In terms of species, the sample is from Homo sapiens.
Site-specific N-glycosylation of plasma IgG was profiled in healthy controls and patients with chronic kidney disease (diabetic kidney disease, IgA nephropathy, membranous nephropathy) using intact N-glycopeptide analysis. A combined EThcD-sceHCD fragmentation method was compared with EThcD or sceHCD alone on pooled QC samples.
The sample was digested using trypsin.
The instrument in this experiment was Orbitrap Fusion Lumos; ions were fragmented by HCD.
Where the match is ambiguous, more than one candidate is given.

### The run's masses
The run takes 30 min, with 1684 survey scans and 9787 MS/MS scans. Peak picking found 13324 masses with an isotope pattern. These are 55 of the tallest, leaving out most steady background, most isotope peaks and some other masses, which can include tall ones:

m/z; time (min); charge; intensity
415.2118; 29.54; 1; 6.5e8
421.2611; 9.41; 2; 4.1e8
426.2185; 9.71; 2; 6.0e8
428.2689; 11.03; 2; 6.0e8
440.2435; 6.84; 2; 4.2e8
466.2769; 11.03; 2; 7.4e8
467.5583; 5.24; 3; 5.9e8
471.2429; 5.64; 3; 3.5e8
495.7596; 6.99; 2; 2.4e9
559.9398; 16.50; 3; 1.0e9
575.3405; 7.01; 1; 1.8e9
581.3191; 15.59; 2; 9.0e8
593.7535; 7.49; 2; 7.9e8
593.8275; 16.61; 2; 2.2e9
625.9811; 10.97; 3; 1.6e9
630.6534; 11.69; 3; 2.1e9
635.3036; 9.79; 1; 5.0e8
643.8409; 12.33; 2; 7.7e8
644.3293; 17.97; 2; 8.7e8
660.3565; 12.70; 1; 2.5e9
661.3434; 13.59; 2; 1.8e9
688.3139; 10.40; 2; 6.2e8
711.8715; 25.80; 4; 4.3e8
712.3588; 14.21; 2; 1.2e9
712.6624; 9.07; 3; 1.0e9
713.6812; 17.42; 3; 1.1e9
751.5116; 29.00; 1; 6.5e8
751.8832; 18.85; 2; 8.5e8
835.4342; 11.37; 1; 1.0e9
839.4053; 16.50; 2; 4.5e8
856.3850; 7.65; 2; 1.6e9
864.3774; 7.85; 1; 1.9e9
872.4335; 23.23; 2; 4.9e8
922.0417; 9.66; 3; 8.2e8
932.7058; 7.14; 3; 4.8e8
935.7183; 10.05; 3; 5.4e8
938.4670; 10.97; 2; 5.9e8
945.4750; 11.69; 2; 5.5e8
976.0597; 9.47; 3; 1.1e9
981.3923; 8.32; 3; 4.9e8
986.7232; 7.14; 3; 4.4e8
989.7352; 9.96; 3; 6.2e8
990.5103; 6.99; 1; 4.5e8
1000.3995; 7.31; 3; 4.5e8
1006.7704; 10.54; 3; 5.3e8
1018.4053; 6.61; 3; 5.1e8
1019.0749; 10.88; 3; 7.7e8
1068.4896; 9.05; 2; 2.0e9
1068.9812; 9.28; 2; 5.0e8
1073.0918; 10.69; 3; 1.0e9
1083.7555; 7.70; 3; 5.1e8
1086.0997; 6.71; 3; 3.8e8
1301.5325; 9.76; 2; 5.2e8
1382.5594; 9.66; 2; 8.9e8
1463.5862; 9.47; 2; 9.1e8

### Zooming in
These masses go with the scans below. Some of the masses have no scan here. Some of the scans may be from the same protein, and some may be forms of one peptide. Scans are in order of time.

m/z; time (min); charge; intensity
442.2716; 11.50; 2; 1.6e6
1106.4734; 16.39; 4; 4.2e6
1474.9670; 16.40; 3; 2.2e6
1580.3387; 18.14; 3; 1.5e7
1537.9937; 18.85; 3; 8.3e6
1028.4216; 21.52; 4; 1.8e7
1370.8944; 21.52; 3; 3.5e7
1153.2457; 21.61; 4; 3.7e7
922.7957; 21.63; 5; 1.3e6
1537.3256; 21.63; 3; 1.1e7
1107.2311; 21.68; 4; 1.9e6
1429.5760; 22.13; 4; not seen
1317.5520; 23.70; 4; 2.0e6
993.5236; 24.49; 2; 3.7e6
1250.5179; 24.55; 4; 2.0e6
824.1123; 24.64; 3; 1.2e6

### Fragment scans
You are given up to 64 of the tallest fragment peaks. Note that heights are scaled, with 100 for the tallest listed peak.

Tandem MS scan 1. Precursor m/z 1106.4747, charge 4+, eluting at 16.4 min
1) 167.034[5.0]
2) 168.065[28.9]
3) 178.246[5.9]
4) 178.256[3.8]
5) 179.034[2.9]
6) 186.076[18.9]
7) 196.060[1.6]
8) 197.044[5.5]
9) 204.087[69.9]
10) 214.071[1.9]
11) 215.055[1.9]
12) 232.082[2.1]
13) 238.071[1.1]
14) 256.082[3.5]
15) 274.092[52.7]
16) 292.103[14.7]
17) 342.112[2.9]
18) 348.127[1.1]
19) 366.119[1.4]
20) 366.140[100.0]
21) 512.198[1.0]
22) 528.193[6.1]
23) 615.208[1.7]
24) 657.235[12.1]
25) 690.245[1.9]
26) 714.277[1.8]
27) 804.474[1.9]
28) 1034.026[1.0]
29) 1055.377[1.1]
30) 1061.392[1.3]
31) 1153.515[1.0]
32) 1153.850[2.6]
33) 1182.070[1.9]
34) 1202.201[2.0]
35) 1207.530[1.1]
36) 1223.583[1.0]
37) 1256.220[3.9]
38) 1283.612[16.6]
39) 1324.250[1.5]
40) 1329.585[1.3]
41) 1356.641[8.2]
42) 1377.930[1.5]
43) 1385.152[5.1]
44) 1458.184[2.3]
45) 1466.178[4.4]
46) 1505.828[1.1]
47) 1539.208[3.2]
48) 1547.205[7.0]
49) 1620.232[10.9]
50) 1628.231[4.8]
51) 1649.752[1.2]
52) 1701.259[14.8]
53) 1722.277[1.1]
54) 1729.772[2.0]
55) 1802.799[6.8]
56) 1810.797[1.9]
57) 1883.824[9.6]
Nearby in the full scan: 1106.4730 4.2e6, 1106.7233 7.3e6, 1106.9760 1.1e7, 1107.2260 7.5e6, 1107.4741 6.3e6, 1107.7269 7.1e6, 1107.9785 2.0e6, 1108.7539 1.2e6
Leading candidate: LAGKPTHVN[Glycan:HexNAc4Hex5Fuc1NeuAc1]VSVVM[Oxidation]AEVDGTC[Carbamidomethyl]Y [0.90]
Protein: Isoform 1 of Immunoglobulin heavy constant alpha 1 (IGHA1, P01876-1)
Assigned peaks: 168.07 -> HexNAc-2H2O oxonium; 186.08 -> HexNAc-H2O oxonium; 204.09 -> HexNAc oxonium; 274.09 -> NeuAc-H2O oxonium; 292.10 -> NeuAc oxonium; 342.11 -> y(2); 366.14 -> HexHexNAc oxonium; 512.20 -> HexHexNAcFuc oxonium; 528.19 -> Hex2HexNAc oxonium; 615.21 -> y(5); 657.24 -> HexHexNAcNeuAc oxonium; 714.28 -> y(6); 804.47 -> b(8); 1061.39 -> y(9); 1182.07 -> Y0++; 1283.61 -> Y1++; 1356.64 -> Y1+Fuc++; 1385.15 -> Y2++; 1458.18 -> Y2+Fuc++; 1466.18 -> Y3++; 1547.21 -> Y4++; 1628.23 -> Y5++

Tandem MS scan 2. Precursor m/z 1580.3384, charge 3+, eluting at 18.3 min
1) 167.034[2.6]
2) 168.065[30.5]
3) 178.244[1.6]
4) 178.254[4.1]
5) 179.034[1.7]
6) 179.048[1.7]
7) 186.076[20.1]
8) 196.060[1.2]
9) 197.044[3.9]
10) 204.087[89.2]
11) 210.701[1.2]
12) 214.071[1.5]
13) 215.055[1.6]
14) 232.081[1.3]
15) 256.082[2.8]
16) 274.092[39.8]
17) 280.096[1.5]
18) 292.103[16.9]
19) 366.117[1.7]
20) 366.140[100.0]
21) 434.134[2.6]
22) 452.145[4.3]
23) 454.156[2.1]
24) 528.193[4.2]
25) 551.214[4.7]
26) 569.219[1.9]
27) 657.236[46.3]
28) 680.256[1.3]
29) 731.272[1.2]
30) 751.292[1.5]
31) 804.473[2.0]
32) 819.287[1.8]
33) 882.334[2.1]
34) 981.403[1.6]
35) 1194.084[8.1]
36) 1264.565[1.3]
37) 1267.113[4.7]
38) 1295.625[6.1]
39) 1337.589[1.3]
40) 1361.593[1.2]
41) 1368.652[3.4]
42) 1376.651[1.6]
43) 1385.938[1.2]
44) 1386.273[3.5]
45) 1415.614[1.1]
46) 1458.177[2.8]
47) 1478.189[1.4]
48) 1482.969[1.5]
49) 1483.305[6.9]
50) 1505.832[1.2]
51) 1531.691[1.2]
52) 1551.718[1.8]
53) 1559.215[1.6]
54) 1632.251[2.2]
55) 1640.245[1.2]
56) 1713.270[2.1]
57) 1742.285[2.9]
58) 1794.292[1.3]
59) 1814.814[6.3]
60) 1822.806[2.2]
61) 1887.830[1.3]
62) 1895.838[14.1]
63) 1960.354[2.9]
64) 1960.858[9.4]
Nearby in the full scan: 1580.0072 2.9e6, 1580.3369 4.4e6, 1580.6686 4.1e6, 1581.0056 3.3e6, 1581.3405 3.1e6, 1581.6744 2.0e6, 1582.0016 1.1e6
Leading candidate: no peptide assigned

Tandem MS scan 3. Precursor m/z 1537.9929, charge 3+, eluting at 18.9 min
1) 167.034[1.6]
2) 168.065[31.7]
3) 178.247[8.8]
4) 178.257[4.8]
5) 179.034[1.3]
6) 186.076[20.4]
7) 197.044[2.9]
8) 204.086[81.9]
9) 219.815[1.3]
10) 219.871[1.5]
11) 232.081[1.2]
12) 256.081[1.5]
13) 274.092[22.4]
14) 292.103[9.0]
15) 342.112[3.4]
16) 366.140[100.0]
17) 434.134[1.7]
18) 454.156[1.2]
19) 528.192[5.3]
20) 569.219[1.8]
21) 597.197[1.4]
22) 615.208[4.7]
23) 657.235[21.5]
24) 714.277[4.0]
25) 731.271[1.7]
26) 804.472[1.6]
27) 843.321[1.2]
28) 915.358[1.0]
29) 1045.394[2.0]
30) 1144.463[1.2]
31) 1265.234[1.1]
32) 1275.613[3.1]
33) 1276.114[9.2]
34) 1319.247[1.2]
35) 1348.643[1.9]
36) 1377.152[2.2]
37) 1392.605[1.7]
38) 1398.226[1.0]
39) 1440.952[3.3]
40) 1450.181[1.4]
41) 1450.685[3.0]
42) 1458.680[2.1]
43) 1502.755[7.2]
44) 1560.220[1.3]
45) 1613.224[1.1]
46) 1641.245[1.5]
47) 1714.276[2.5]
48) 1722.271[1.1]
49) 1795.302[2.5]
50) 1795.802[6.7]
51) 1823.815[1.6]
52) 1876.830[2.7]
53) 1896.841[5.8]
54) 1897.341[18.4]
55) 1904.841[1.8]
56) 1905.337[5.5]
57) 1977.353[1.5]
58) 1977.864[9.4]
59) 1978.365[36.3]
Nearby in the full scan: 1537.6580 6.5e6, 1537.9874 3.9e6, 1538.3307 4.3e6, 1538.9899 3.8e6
Leading candidate: not identified

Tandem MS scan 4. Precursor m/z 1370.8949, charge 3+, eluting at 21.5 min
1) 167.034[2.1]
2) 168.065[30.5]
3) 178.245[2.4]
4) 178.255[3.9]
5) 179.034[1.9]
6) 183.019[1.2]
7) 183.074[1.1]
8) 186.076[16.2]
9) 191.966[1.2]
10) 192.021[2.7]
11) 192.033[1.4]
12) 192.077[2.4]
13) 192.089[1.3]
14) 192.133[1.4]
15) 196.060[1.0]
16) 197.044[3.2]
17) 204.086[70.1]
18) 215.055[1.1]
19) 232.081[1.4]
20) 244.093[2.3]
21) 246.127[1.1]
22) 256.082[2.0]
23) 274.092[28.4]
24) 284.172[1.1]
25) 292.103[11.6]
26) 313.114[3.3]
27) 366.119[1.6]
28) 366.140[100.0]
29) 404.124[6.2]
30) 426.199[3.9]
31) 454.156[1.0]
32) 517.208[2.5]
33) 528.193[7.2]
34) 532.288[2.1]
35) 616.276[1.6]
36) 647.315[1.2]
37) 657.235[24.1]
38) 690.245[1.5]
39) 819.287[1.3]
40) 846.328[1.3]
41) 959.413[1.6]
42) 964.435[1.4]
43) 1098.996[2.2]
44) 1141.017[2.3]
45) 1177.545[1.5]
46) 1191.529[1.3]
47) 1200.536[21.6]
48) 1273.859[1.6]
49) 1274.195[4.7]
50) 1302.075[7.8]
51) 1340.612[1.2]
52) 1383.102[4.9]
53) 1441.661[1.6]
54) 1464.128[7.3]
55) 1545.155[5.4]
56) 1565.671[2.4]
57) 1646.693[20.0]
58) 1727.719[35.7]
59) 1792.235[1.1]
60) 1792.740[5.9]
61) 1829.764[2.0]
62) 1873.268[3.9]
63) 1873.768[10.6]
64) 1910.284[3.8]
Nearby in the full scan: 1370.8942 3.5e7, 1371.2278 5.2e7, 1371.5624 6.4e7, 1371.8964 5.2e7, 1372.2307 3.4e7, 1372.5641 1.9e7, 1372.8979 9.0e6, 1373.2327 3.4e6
Leading candidate: DQC[Carbamidomethyl]IVDDITYNVN[Glycan:HexNAc4Hex5NeuAc1]DTFHK [0.90]
Protein: Fibronectin (FN1, P02751)
Assigned peaks: 168.07 -> HexNAc-2H2O oxonium; 186.08 -> HexNAc-H2O oxonium; 204.09 -> HexNAc oxonium; 244.09 -> b(2); 274.09 -> NeuAc-H2O oxonium; 284.17 -> y(2); 292.10 -> NeuAc oxonium; 366.14 -> HexHexNAc oxonium; 404.12 -> b(3); 517.21 -> b(4); 528.19 -> Hex2HexNAc oxonium; 532.29 -> y(4); 616.28 -> b(5); 647.32 -> y(5); 657.24 -> HexHexNAcNeuAc oxonium; 846.33 -> b(7); 959.41 -> b(8); 1099.00 -> Y0++; 1200.54 -> Y1++; 1302.08 -> Y2++; 1383.10 -> Y3++; 1464.13 -> Y4++; 1545.16 -> Y5++

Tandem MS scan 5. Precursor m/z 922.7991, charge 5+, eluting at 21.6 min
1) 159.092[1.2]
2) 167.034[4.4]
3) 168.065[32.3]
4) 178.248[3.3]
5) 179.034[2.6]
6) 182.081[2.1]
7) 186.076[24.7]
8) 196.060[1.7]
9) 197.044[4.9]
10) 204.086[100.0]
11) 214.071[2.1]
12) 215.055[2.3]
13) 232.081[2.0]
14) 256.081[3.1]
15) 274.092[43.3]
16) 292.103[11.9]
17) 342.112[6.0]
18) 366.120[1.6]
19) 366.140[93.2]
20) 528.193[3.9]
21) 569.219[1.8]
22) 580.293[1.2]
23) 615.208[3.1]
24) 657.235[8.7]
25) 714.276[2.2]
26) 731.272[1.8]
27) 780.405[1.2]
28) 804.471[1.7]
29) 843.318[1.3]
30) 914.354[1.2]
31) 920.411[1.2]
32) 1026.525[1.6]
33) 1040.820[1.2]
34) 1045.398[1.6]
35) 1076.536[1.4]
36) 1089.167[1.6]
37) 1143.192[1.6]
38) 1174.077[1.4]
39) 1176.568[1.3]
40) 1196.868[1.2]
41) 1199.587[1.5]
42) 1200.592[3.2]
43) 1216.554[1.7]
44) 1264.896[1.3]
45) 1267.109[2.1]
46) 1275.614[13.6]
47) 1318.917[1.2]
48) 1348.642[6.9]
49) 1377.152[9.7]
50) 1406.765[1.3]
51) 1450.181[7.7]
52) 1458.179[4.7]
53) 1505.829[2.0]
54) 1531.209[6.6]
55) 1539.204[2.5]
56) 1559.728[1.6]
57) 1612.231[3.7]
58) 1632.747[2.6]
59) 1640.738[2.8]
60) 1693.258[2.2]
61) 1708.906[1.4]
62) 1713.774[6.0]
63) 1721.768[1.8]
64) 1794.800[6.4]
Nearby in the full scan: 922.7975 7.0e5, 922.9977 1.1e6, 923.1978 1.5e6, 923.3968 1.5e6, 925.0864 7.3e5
Leading candidate: LAGKPTHVN[Glycan:HexNAc5Hex5Fuc1NeuAc1]VSVVMAEVDGTC[Carbamidomethyl]Y [0.90]
Protein: Isoform 1 of Immunoglobulin heavy constant alpha 1 (IGHA1, P01876-1)
Assigned peaks: 168.07 -> HexNAc-2H2O oxonium; 182.08 -> y(1); 186.08 -> HexNAc-H2O oxonium; 204.09 -> HexNAc oxonium; 274.09 -> NeuAc-H2O oxonium; 292.10 -> NeuAc oxonium; 342.11 -> y(2); 366.14 -> HexHexNAc oxonium; 528.19 -> Hex2HexNAc oxonium; 615.21 -> y(5); 657.24 -> HexHexNAcNeuAc oxonium; 714.28 -> y(6); 804.47 -> b(8); 843.32 -> y(7); 914.35 -> y(8); 1045.40 -> y(9); 1174.08 -> Y0++; 1275.61 -> Y1++; 1348.64 -> Y1+Fuc++; 1377.15 -> Y2++; 1450.18 -> Y2+Fuc++; 1458.18 -> Y3++; 1539.20 -> Y4++

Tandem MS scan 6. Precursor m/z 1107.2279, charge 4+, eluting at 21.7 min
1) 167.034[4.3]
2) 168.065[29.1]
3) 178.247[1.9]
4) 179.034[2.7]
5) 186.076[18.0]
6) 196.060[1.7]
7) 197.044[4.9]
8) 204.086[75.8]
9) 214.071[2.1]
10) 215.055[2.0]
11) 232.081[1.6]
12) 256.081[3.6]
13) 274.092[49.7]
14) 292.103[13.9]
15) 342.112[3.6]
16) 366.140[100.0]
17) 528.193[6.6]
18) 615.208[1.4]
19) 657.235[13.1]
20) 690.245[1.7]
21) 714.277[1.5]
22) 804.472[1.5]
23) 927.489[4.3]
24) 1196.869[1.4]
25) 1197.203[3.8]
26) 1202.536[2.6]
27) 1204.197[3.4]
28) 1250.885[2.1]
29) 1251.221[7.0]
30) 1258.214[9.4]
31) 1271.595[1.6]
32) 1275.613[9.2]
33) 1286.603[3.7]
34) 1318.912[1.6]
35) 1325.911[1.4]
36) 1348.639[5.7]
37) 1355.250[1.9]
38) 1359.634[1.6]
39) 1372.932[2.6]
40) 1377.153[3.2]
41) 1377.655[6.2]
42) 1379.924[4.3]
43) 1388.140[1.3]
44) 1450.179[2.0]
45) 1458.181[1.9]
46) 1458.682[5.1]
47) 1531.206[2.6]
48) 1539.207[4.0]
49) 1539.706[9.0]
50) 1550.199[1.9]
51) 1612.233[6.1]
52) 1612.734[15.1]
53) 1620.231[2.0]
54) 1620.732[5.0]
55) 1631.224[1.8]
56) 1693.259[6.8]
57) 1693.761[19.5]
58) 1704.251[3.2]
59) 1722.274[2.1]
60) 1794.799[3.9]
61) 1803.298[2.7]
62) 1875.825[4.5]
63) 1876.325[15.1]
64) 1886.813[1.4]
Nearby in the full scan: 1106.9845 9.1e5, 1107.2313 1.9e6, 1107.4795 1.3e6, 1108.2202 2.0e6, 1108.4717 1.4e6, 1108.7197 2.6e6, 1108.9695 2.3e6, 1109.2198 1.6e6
Leading candidate: unknown

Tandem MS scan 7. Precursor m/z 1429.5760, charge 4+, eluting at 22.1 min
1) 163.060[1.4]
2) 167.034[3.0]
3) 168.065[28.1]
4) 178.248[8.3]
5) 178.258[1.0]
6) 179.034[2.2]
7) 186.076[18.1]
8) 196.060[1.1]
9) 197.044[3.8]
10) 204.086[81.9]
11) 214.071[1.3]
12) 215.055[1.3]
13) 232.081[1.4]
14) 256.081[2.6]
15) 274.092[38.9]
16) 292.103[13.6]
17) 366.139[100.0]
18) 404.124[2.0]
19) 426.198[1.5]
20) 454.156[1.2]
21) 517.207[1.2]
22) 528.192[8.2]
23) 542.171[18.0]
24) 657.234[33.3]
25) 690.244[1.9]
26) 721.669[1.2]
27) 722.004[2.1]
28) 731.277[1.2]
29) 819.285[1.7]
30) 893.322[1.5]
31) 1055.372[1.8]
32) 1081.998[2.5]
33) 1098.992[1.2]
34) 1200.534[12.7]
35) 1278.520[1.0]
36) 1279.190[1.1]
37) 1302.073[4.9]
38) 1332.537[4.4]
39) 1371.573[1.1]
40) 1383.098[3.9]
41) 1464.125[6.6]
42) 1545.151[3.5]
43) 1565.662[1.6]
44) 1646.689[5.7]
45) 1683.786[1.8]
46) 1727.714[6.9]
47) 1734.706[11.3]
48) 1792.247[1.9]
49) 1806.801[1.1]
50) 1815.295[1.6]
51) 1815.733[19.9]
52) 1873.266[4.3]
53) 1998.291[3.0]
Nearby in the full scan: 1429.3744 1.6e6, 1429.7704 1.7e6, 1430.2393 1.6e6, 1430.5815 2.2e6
Leading candidate: unidentified

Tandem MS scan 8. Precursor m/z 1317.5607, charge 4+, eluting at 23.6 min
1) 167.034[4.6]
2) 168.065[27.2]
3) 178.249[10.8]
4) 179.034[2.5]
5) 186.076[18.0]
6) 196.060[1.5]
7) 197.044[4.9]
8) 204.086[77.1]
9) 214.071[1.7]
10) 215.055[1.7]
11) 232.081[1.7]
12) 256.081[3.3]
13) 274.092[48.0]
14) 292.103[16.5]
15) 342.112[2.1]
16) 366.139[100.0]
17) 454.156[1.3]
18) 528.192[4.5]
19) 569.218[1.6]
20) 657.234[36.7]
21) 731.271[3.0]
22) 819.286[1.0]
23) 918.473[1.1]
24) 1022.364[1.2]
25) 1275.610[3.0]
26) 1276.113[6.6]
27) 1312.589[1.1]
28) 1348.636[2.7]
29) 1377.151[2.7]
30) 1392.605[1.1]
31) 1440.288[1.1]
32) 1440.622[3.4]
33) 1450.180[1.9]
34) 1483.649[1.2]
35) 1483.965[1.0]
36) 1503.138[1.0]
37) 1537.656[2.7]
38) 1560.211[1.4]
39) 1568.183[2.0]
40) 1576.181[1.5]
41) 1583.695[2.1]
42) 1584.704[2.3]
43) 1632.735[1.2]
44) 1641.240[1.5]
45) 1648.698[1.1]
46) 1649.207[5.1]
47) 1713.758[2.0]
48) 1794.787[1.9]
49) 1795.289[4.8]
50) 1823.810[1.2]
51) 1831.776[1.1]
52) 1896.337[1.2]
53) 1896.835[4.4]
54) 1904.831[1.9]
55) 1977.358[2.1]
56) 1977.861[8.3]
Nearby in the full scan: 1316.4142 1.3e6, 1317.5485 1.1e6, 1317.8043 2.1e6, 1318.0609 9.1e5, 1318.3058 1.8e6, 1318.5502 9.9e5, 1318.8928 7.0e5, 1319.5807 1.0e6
Leading candidate: not identified

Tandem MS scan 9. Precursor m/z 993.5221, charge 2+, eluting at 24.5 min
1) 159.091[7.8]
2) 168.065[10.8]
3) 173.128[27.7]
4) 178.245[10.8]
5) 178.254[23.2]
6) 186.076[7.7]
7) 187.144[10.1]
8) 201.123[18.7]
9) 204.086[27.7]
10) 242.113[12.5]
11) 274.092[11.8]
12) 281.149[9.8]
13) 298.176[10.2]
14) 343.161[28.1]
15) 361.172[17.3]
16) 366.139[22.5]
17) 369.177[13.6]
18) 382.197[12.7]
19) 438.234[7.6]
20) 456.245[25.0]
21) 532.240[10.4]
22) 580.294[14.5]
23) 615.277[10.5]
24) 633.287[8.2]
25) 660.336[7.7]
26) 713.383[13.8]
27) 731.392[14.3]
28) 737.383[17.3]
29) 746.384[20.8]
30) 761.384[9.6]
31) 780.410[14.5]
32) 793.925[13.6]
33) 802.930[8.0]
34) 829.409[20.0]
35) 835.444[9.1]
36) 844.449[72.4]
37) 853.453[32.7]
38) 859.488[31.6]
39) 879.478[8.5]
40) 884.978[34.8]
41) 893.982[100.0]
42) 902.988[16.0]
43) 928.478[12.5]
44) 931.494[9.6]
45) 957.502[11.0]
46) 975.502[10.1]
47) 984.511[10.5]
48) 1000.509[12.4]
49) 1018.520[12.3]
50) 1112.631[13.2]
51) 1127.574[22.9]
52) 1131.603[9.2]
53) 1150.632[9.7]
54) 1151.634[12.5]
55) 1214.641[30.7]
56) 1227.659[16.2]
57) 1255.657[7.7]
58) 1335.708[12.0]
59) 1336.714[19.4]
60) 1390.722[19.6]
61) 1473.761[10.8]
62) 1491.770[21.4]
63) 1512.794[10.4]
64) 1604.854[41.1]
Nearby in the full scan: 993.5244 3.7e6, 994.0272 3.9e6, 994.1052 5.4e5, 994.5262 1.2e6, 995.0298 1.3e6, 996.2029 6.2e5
Leading candidate: STATISGLKPGVDYTITVY [0.99]
Protein: Fibronectin (FN1, P02751)
Assigned peaks: 173.13 -> IS-CO internal; 201.12 -> IS internal; 242.11 -> b(3)-H2O; 281.15 -> y(2); 343.16 -> b(4)-H2O; 361.17 -> b(4); 369.18 -> PGVD internal; 382.20 -> y(3); 456.25 -> b(5)-H2O; 532.24 -> PGVDY internal; 633.29 -> PGVDYT internal; 713.38 -> y(13)++; 731.39 -> b(8); 737.38 -> b(15)-H2O++; 746.38 -> b(15)++; 793.93 -> b(16)-H2O++; 802.93 -> b(16)++; 844.45 -> b(17)-H2O++; 853.45 -> b(17)++; 859.49 -> b(9); 893.98 -> b(18)-H2O++; 902.99 -> b(18)++; 984.51 -> prec-H2O++; 1112.63 -> b(12); 1227.66 -> b(13); 1255.66 -> y(11); 1390.72 -> b(14); 1473.76 -> b(15)-H2O; 1491.77 -> b(15); 1512.79 -> y(14); 1604.85 -> b(16)

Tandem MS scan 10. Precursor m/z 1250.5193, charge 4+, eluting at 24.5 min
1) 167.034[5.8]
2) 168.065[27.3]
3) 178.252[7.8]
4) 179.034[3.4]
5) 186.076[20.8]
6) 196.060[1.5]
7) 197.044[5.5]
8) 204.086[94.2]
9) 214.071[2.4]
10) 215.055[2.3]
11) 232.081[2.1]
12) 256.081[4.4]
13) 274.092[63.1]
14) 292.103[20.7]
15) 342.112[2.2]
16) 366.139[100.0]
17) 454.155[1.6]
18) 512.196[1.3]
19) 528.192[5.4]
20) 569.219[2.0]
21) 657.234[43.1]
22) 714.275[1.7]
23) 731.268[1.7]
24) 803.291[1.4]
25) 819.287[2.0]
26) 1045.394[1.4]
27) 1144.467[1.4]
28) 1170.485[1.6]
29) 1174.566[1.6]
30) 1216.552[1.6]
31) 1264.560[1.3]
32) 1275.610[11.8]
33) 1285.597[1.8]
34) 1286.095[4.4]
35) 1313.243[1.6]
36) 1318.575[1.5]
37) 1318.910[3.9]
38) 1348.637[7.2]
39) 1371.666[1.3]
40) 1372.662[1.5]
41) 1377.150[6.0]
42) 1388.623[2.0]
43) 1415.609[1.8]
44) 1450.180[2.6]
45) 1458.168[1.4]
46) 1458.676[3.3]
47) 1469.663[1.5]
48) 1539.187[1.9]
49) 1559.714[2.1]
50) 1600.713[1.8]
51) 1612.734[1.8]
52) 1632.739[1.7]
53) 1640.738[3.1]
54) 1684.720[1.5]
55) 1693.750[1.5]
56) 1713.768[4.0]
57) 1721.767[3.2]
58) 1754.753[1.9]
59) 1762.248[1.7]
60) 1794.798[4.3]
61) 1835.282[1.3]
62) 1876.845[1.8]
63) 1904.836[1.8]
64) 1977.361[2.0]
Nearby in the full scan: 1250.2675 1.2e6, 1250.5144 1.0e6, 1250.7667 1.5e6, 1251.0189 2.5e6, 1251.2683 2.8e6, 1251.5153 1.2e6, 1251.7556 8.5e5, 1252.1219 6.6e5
Leading candidate: unidentified

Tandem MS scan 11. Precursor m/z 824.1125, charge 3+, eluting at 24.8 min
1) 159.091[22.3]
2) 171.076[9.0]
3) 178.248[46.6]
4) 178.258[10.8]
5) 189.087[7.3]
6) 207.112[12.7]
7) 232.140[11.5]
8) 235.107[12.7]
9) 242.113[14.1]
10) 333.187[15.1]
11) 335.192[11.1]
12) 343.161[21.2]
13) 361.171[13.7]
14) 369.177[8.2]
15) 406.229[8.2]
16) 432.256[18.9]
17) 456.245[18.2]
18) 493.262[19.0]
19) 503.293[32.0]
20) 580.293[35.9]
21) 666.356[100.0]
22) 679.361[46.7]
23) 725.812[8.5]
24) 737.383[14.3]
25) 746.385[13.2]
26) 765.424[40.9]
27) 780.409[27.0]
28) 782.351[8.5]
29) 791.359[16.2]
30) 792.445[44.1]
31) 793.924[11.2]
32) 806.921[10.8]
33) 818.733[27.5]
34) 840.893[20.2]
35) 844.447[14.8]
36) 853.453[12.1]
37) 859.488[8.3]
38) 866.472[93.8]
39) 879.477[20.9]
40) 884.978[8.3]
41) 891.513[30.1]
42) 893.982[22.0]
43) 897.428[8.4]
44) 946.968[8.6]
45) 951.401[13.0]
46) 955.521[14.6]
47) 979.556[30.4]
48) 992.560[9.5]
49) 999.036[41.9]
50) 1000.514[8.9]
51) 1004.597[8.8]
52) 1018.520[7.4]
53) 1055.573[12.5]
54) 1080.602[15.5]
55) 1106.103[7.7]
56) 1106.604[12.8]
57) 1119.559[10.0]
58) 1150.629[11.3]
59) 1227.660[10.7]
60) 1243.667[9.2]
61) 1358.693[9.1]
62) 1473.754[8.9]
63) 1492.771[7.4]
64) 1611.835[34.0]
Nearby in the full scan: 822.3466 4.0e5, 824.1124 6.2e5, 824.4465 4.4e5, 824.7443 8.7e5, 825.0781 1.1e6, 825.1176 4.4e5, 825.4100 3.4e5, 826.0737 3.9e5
Relative to scan 9, this peptide measures about 484.29 Da heavier. Recurring here: scan 9's b(4), b(9), b(13), b(15)++ and b(17)++. Moved by the same mass, divided by the ion's charge: scan 9's y(2) to 765.42 (y(7) here), y(3) to 866.47 (y(8) here), y(13)++ to 955.52 (y(18)++ here).
Leading candidate: STATISGLKPGVDYTITVYAVTGR [0.99]
Protein: Fibronectin (FN1, P02751)
Assigned peaks: 171.08 -> b(2)-H2O; 189.09 -> b(2); 207.11 -> YA-CO internal; 232.14 -> y(2); 235.11 -> YA internal; 242.11 -> b(3)-H2O; 333.19 -> y(3); 343.16 -> b(4)-H2O; 361.17 -> b(4); 369.18 -> PGVD internal; 432.26 -> y(4); 456.25 -> b(5)-H2O; 503.29 -> y(5); 666.36 -> y(6); 737.38 -> b(15)-H2O++; 746.39 -> b(15)++; 765.42 -> y(7); 793.92 -> b(16)-H2O++; 844.45 -> b(17)-H2O++; 853.45 -> b(17)++; 859.49 -> b(9); 866.47 -> y(8); 893.98 -> b(18)-H2O++; 955.52 -> y(18)++; 979.56 -> y(9); 999.04 -> y(19)++; 1055.57 -> y(20)++; 1080.60 -> y(10); 1106.10 -> y(21)++; 1106.60 -> y(21)++ M+1; 1227.66 -> b(13); 1243.67 -> y(11); 1358.69 -> y(12); 1473.75 -> b(15)-H2O; 1611.84 -> y(15)

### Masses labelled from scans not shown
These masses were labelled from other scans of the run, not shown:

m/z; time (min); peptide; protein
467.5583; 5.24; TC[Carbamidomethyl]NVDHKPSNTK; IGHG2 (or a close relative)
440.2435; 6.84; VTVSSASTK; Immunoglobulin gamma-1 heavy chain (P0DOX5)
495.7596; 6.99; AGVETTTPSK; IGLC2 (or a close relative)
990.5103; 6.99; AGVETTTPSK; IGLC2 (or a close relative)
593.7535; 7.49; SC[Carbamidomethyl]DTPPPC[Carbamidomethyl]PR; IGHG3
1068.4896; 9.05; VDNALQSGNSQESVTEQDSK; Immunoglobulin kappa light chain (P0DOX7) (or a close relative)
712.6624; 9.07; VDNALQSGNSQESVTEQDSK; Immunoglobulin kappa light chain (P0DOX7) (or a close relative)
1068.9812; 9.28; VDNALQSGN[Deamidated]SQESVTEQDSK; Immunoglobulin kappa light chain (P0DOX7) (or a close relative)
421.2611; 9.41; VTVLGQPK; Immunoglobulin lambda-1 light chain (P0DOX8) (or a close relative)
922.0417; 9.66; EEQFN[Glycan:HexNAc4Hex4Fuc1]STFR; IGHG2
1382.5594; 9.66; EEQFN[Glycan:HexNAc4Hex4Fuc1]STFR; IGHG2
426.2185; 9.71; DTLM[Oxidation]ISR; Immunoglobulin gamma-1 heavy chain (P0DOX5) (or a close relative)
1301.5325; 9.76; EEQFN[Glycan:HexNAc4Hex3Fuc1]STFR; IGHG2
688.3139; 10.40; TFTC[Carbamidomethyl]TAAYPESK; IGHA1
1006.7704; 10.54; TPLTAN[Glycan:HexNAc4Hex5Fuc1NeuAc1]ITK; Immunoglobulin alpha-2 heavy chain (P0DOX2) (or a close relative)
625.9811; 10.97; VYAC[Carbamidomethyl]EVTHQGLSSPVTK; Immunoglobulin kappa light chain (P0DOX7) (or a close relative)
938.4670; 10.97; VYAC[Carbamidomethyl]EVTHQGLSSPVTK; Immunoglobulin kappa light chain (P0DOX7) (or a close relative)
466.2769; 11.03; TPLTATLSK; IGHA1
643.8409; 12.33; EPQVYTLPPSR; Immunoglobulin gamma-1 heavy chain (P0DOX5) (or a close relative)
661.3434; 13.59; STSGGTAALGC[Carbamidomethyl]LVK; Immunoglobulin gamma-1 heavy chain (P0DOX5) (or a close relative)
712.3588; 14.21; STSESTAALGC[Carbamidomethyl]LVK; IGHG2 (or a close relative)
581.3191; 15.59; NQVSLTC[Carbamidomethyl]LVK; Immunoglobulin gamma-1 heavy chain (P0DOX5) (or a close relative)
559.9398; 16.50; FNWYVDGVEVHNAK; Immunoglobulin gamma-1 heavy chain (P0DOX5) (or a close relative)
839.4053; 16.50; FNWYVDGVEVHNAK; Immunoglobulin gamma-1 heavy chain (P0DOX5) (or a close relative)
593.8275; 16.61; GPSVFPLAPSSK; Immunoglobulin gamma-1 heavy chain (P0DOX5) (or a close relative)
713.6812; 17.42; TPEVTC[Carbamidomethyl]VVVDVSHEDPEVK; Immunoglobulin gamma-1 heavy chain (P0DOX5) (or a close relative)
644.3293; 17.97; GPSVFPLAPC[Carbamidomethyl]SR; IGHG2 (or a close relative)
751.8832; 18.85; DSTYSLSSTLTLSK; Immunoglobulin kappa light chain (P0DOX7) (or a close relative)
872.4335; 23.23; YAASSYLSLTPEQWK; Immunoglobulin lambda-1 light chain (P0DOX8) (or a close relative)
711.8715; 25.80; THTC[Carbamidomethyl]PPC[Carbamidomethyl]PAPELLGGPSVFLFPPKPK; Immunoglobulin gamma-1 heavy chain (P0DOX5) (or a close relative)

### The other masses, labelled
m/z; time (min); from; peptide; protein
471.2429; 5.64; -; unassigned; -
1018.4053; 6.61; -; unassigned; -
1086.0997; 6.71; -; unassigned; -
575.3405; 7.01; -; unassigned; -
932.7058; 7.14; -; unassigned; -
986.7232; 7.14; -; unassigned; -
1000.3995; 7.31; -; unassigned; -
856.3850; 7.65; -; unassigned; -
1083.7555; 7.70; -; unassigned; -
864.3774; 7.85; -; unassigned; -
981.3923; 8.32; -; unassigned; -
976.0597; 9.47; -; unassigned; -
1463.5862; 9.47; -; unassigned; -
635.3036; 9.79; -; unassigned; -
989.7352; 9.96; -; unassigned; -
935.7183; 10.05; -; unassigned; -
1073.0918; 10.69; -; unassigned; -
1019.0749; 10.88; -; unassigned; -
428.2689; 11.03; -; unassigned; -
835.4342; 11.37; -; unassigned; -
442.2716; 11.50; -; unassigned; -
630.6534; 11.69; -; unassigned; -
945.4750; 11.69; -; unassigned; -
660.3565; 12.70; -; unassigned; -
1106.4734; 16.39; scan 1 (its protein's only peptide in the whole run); LAGKPTHVN[Glycan:HexNAc4Hex5Fuc1NeuAc1]VSVVM[Oxidation]AEVDGTC[Carbamidomethyl]Y; IGHA1 (rests on one peptide)
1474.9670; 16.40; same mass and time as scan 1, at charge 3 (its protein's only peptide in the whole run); LAGKPTHVN[Glycan:HexNAc4Hex5Fuc1NeuAc1]VSVVM[Oxidation]AEVDGTC[Carbamidomethyl]Y; IGHA1 (rests on one peptide)
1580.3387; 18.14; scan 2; unassigned; -
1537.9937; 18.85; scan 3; unassigned; -
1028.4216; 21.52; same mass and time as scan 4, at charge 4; DQC[Carbamidomethyl]IVDDITYNVN[Glycan:HexNAc4Hex5NeuAc1]DTFHK; FN1
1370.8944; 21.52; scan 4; DQC[Carbamidomethyl]IVDDITYNVN[Glycan:HexNAc4Hex5NeuAc1]DTFHK; FN1
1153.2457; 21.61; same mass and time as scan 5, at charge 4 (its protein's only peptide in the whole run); LAGKPTHVN[Glycan:HexNAc5Hex5Fuc1NeuAc1]VSVVMAEVDGTC[Carbamidomethyl]Y; IGHA1 (rests on one peptide)
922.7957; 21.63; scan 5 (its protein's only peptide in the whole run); LAGKPTHVN[Glycan:HexNAc5Hex5Fuc1NeuAc1]VSVVMAEVDGTC[Carbamidomethyl]Y; IGHA1 (rests on one peptide)
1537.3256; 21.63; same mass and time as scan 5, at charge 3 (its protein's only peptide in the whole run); LAGKPTHVN[Glycan:HexNAc5Hex5Fuc1NeuAc1]VSVVMAEVDGTC[Carbamidomethyl]Y; IGHA1 (rests on one peptide)
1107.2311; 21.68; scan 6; unassigned; -
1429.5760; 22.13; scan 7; unassigned; -
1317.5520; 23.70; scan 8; unassigned; -
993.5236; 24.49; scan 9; STATISGLKPGVDYTITVY; FN1
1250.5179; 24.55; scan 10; unassigned; -
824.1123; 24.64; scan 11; STATISGLKPGVDYTITVYAVTGR; FN1
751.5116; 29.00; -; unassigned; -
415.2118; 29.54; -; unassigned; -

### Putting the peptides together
- Scans 4, 9 and 11: 3 peptides of Fibronectin (FN1, P02751). These scans cover residues 516-533 and 1592-1615 of its 2477 residues.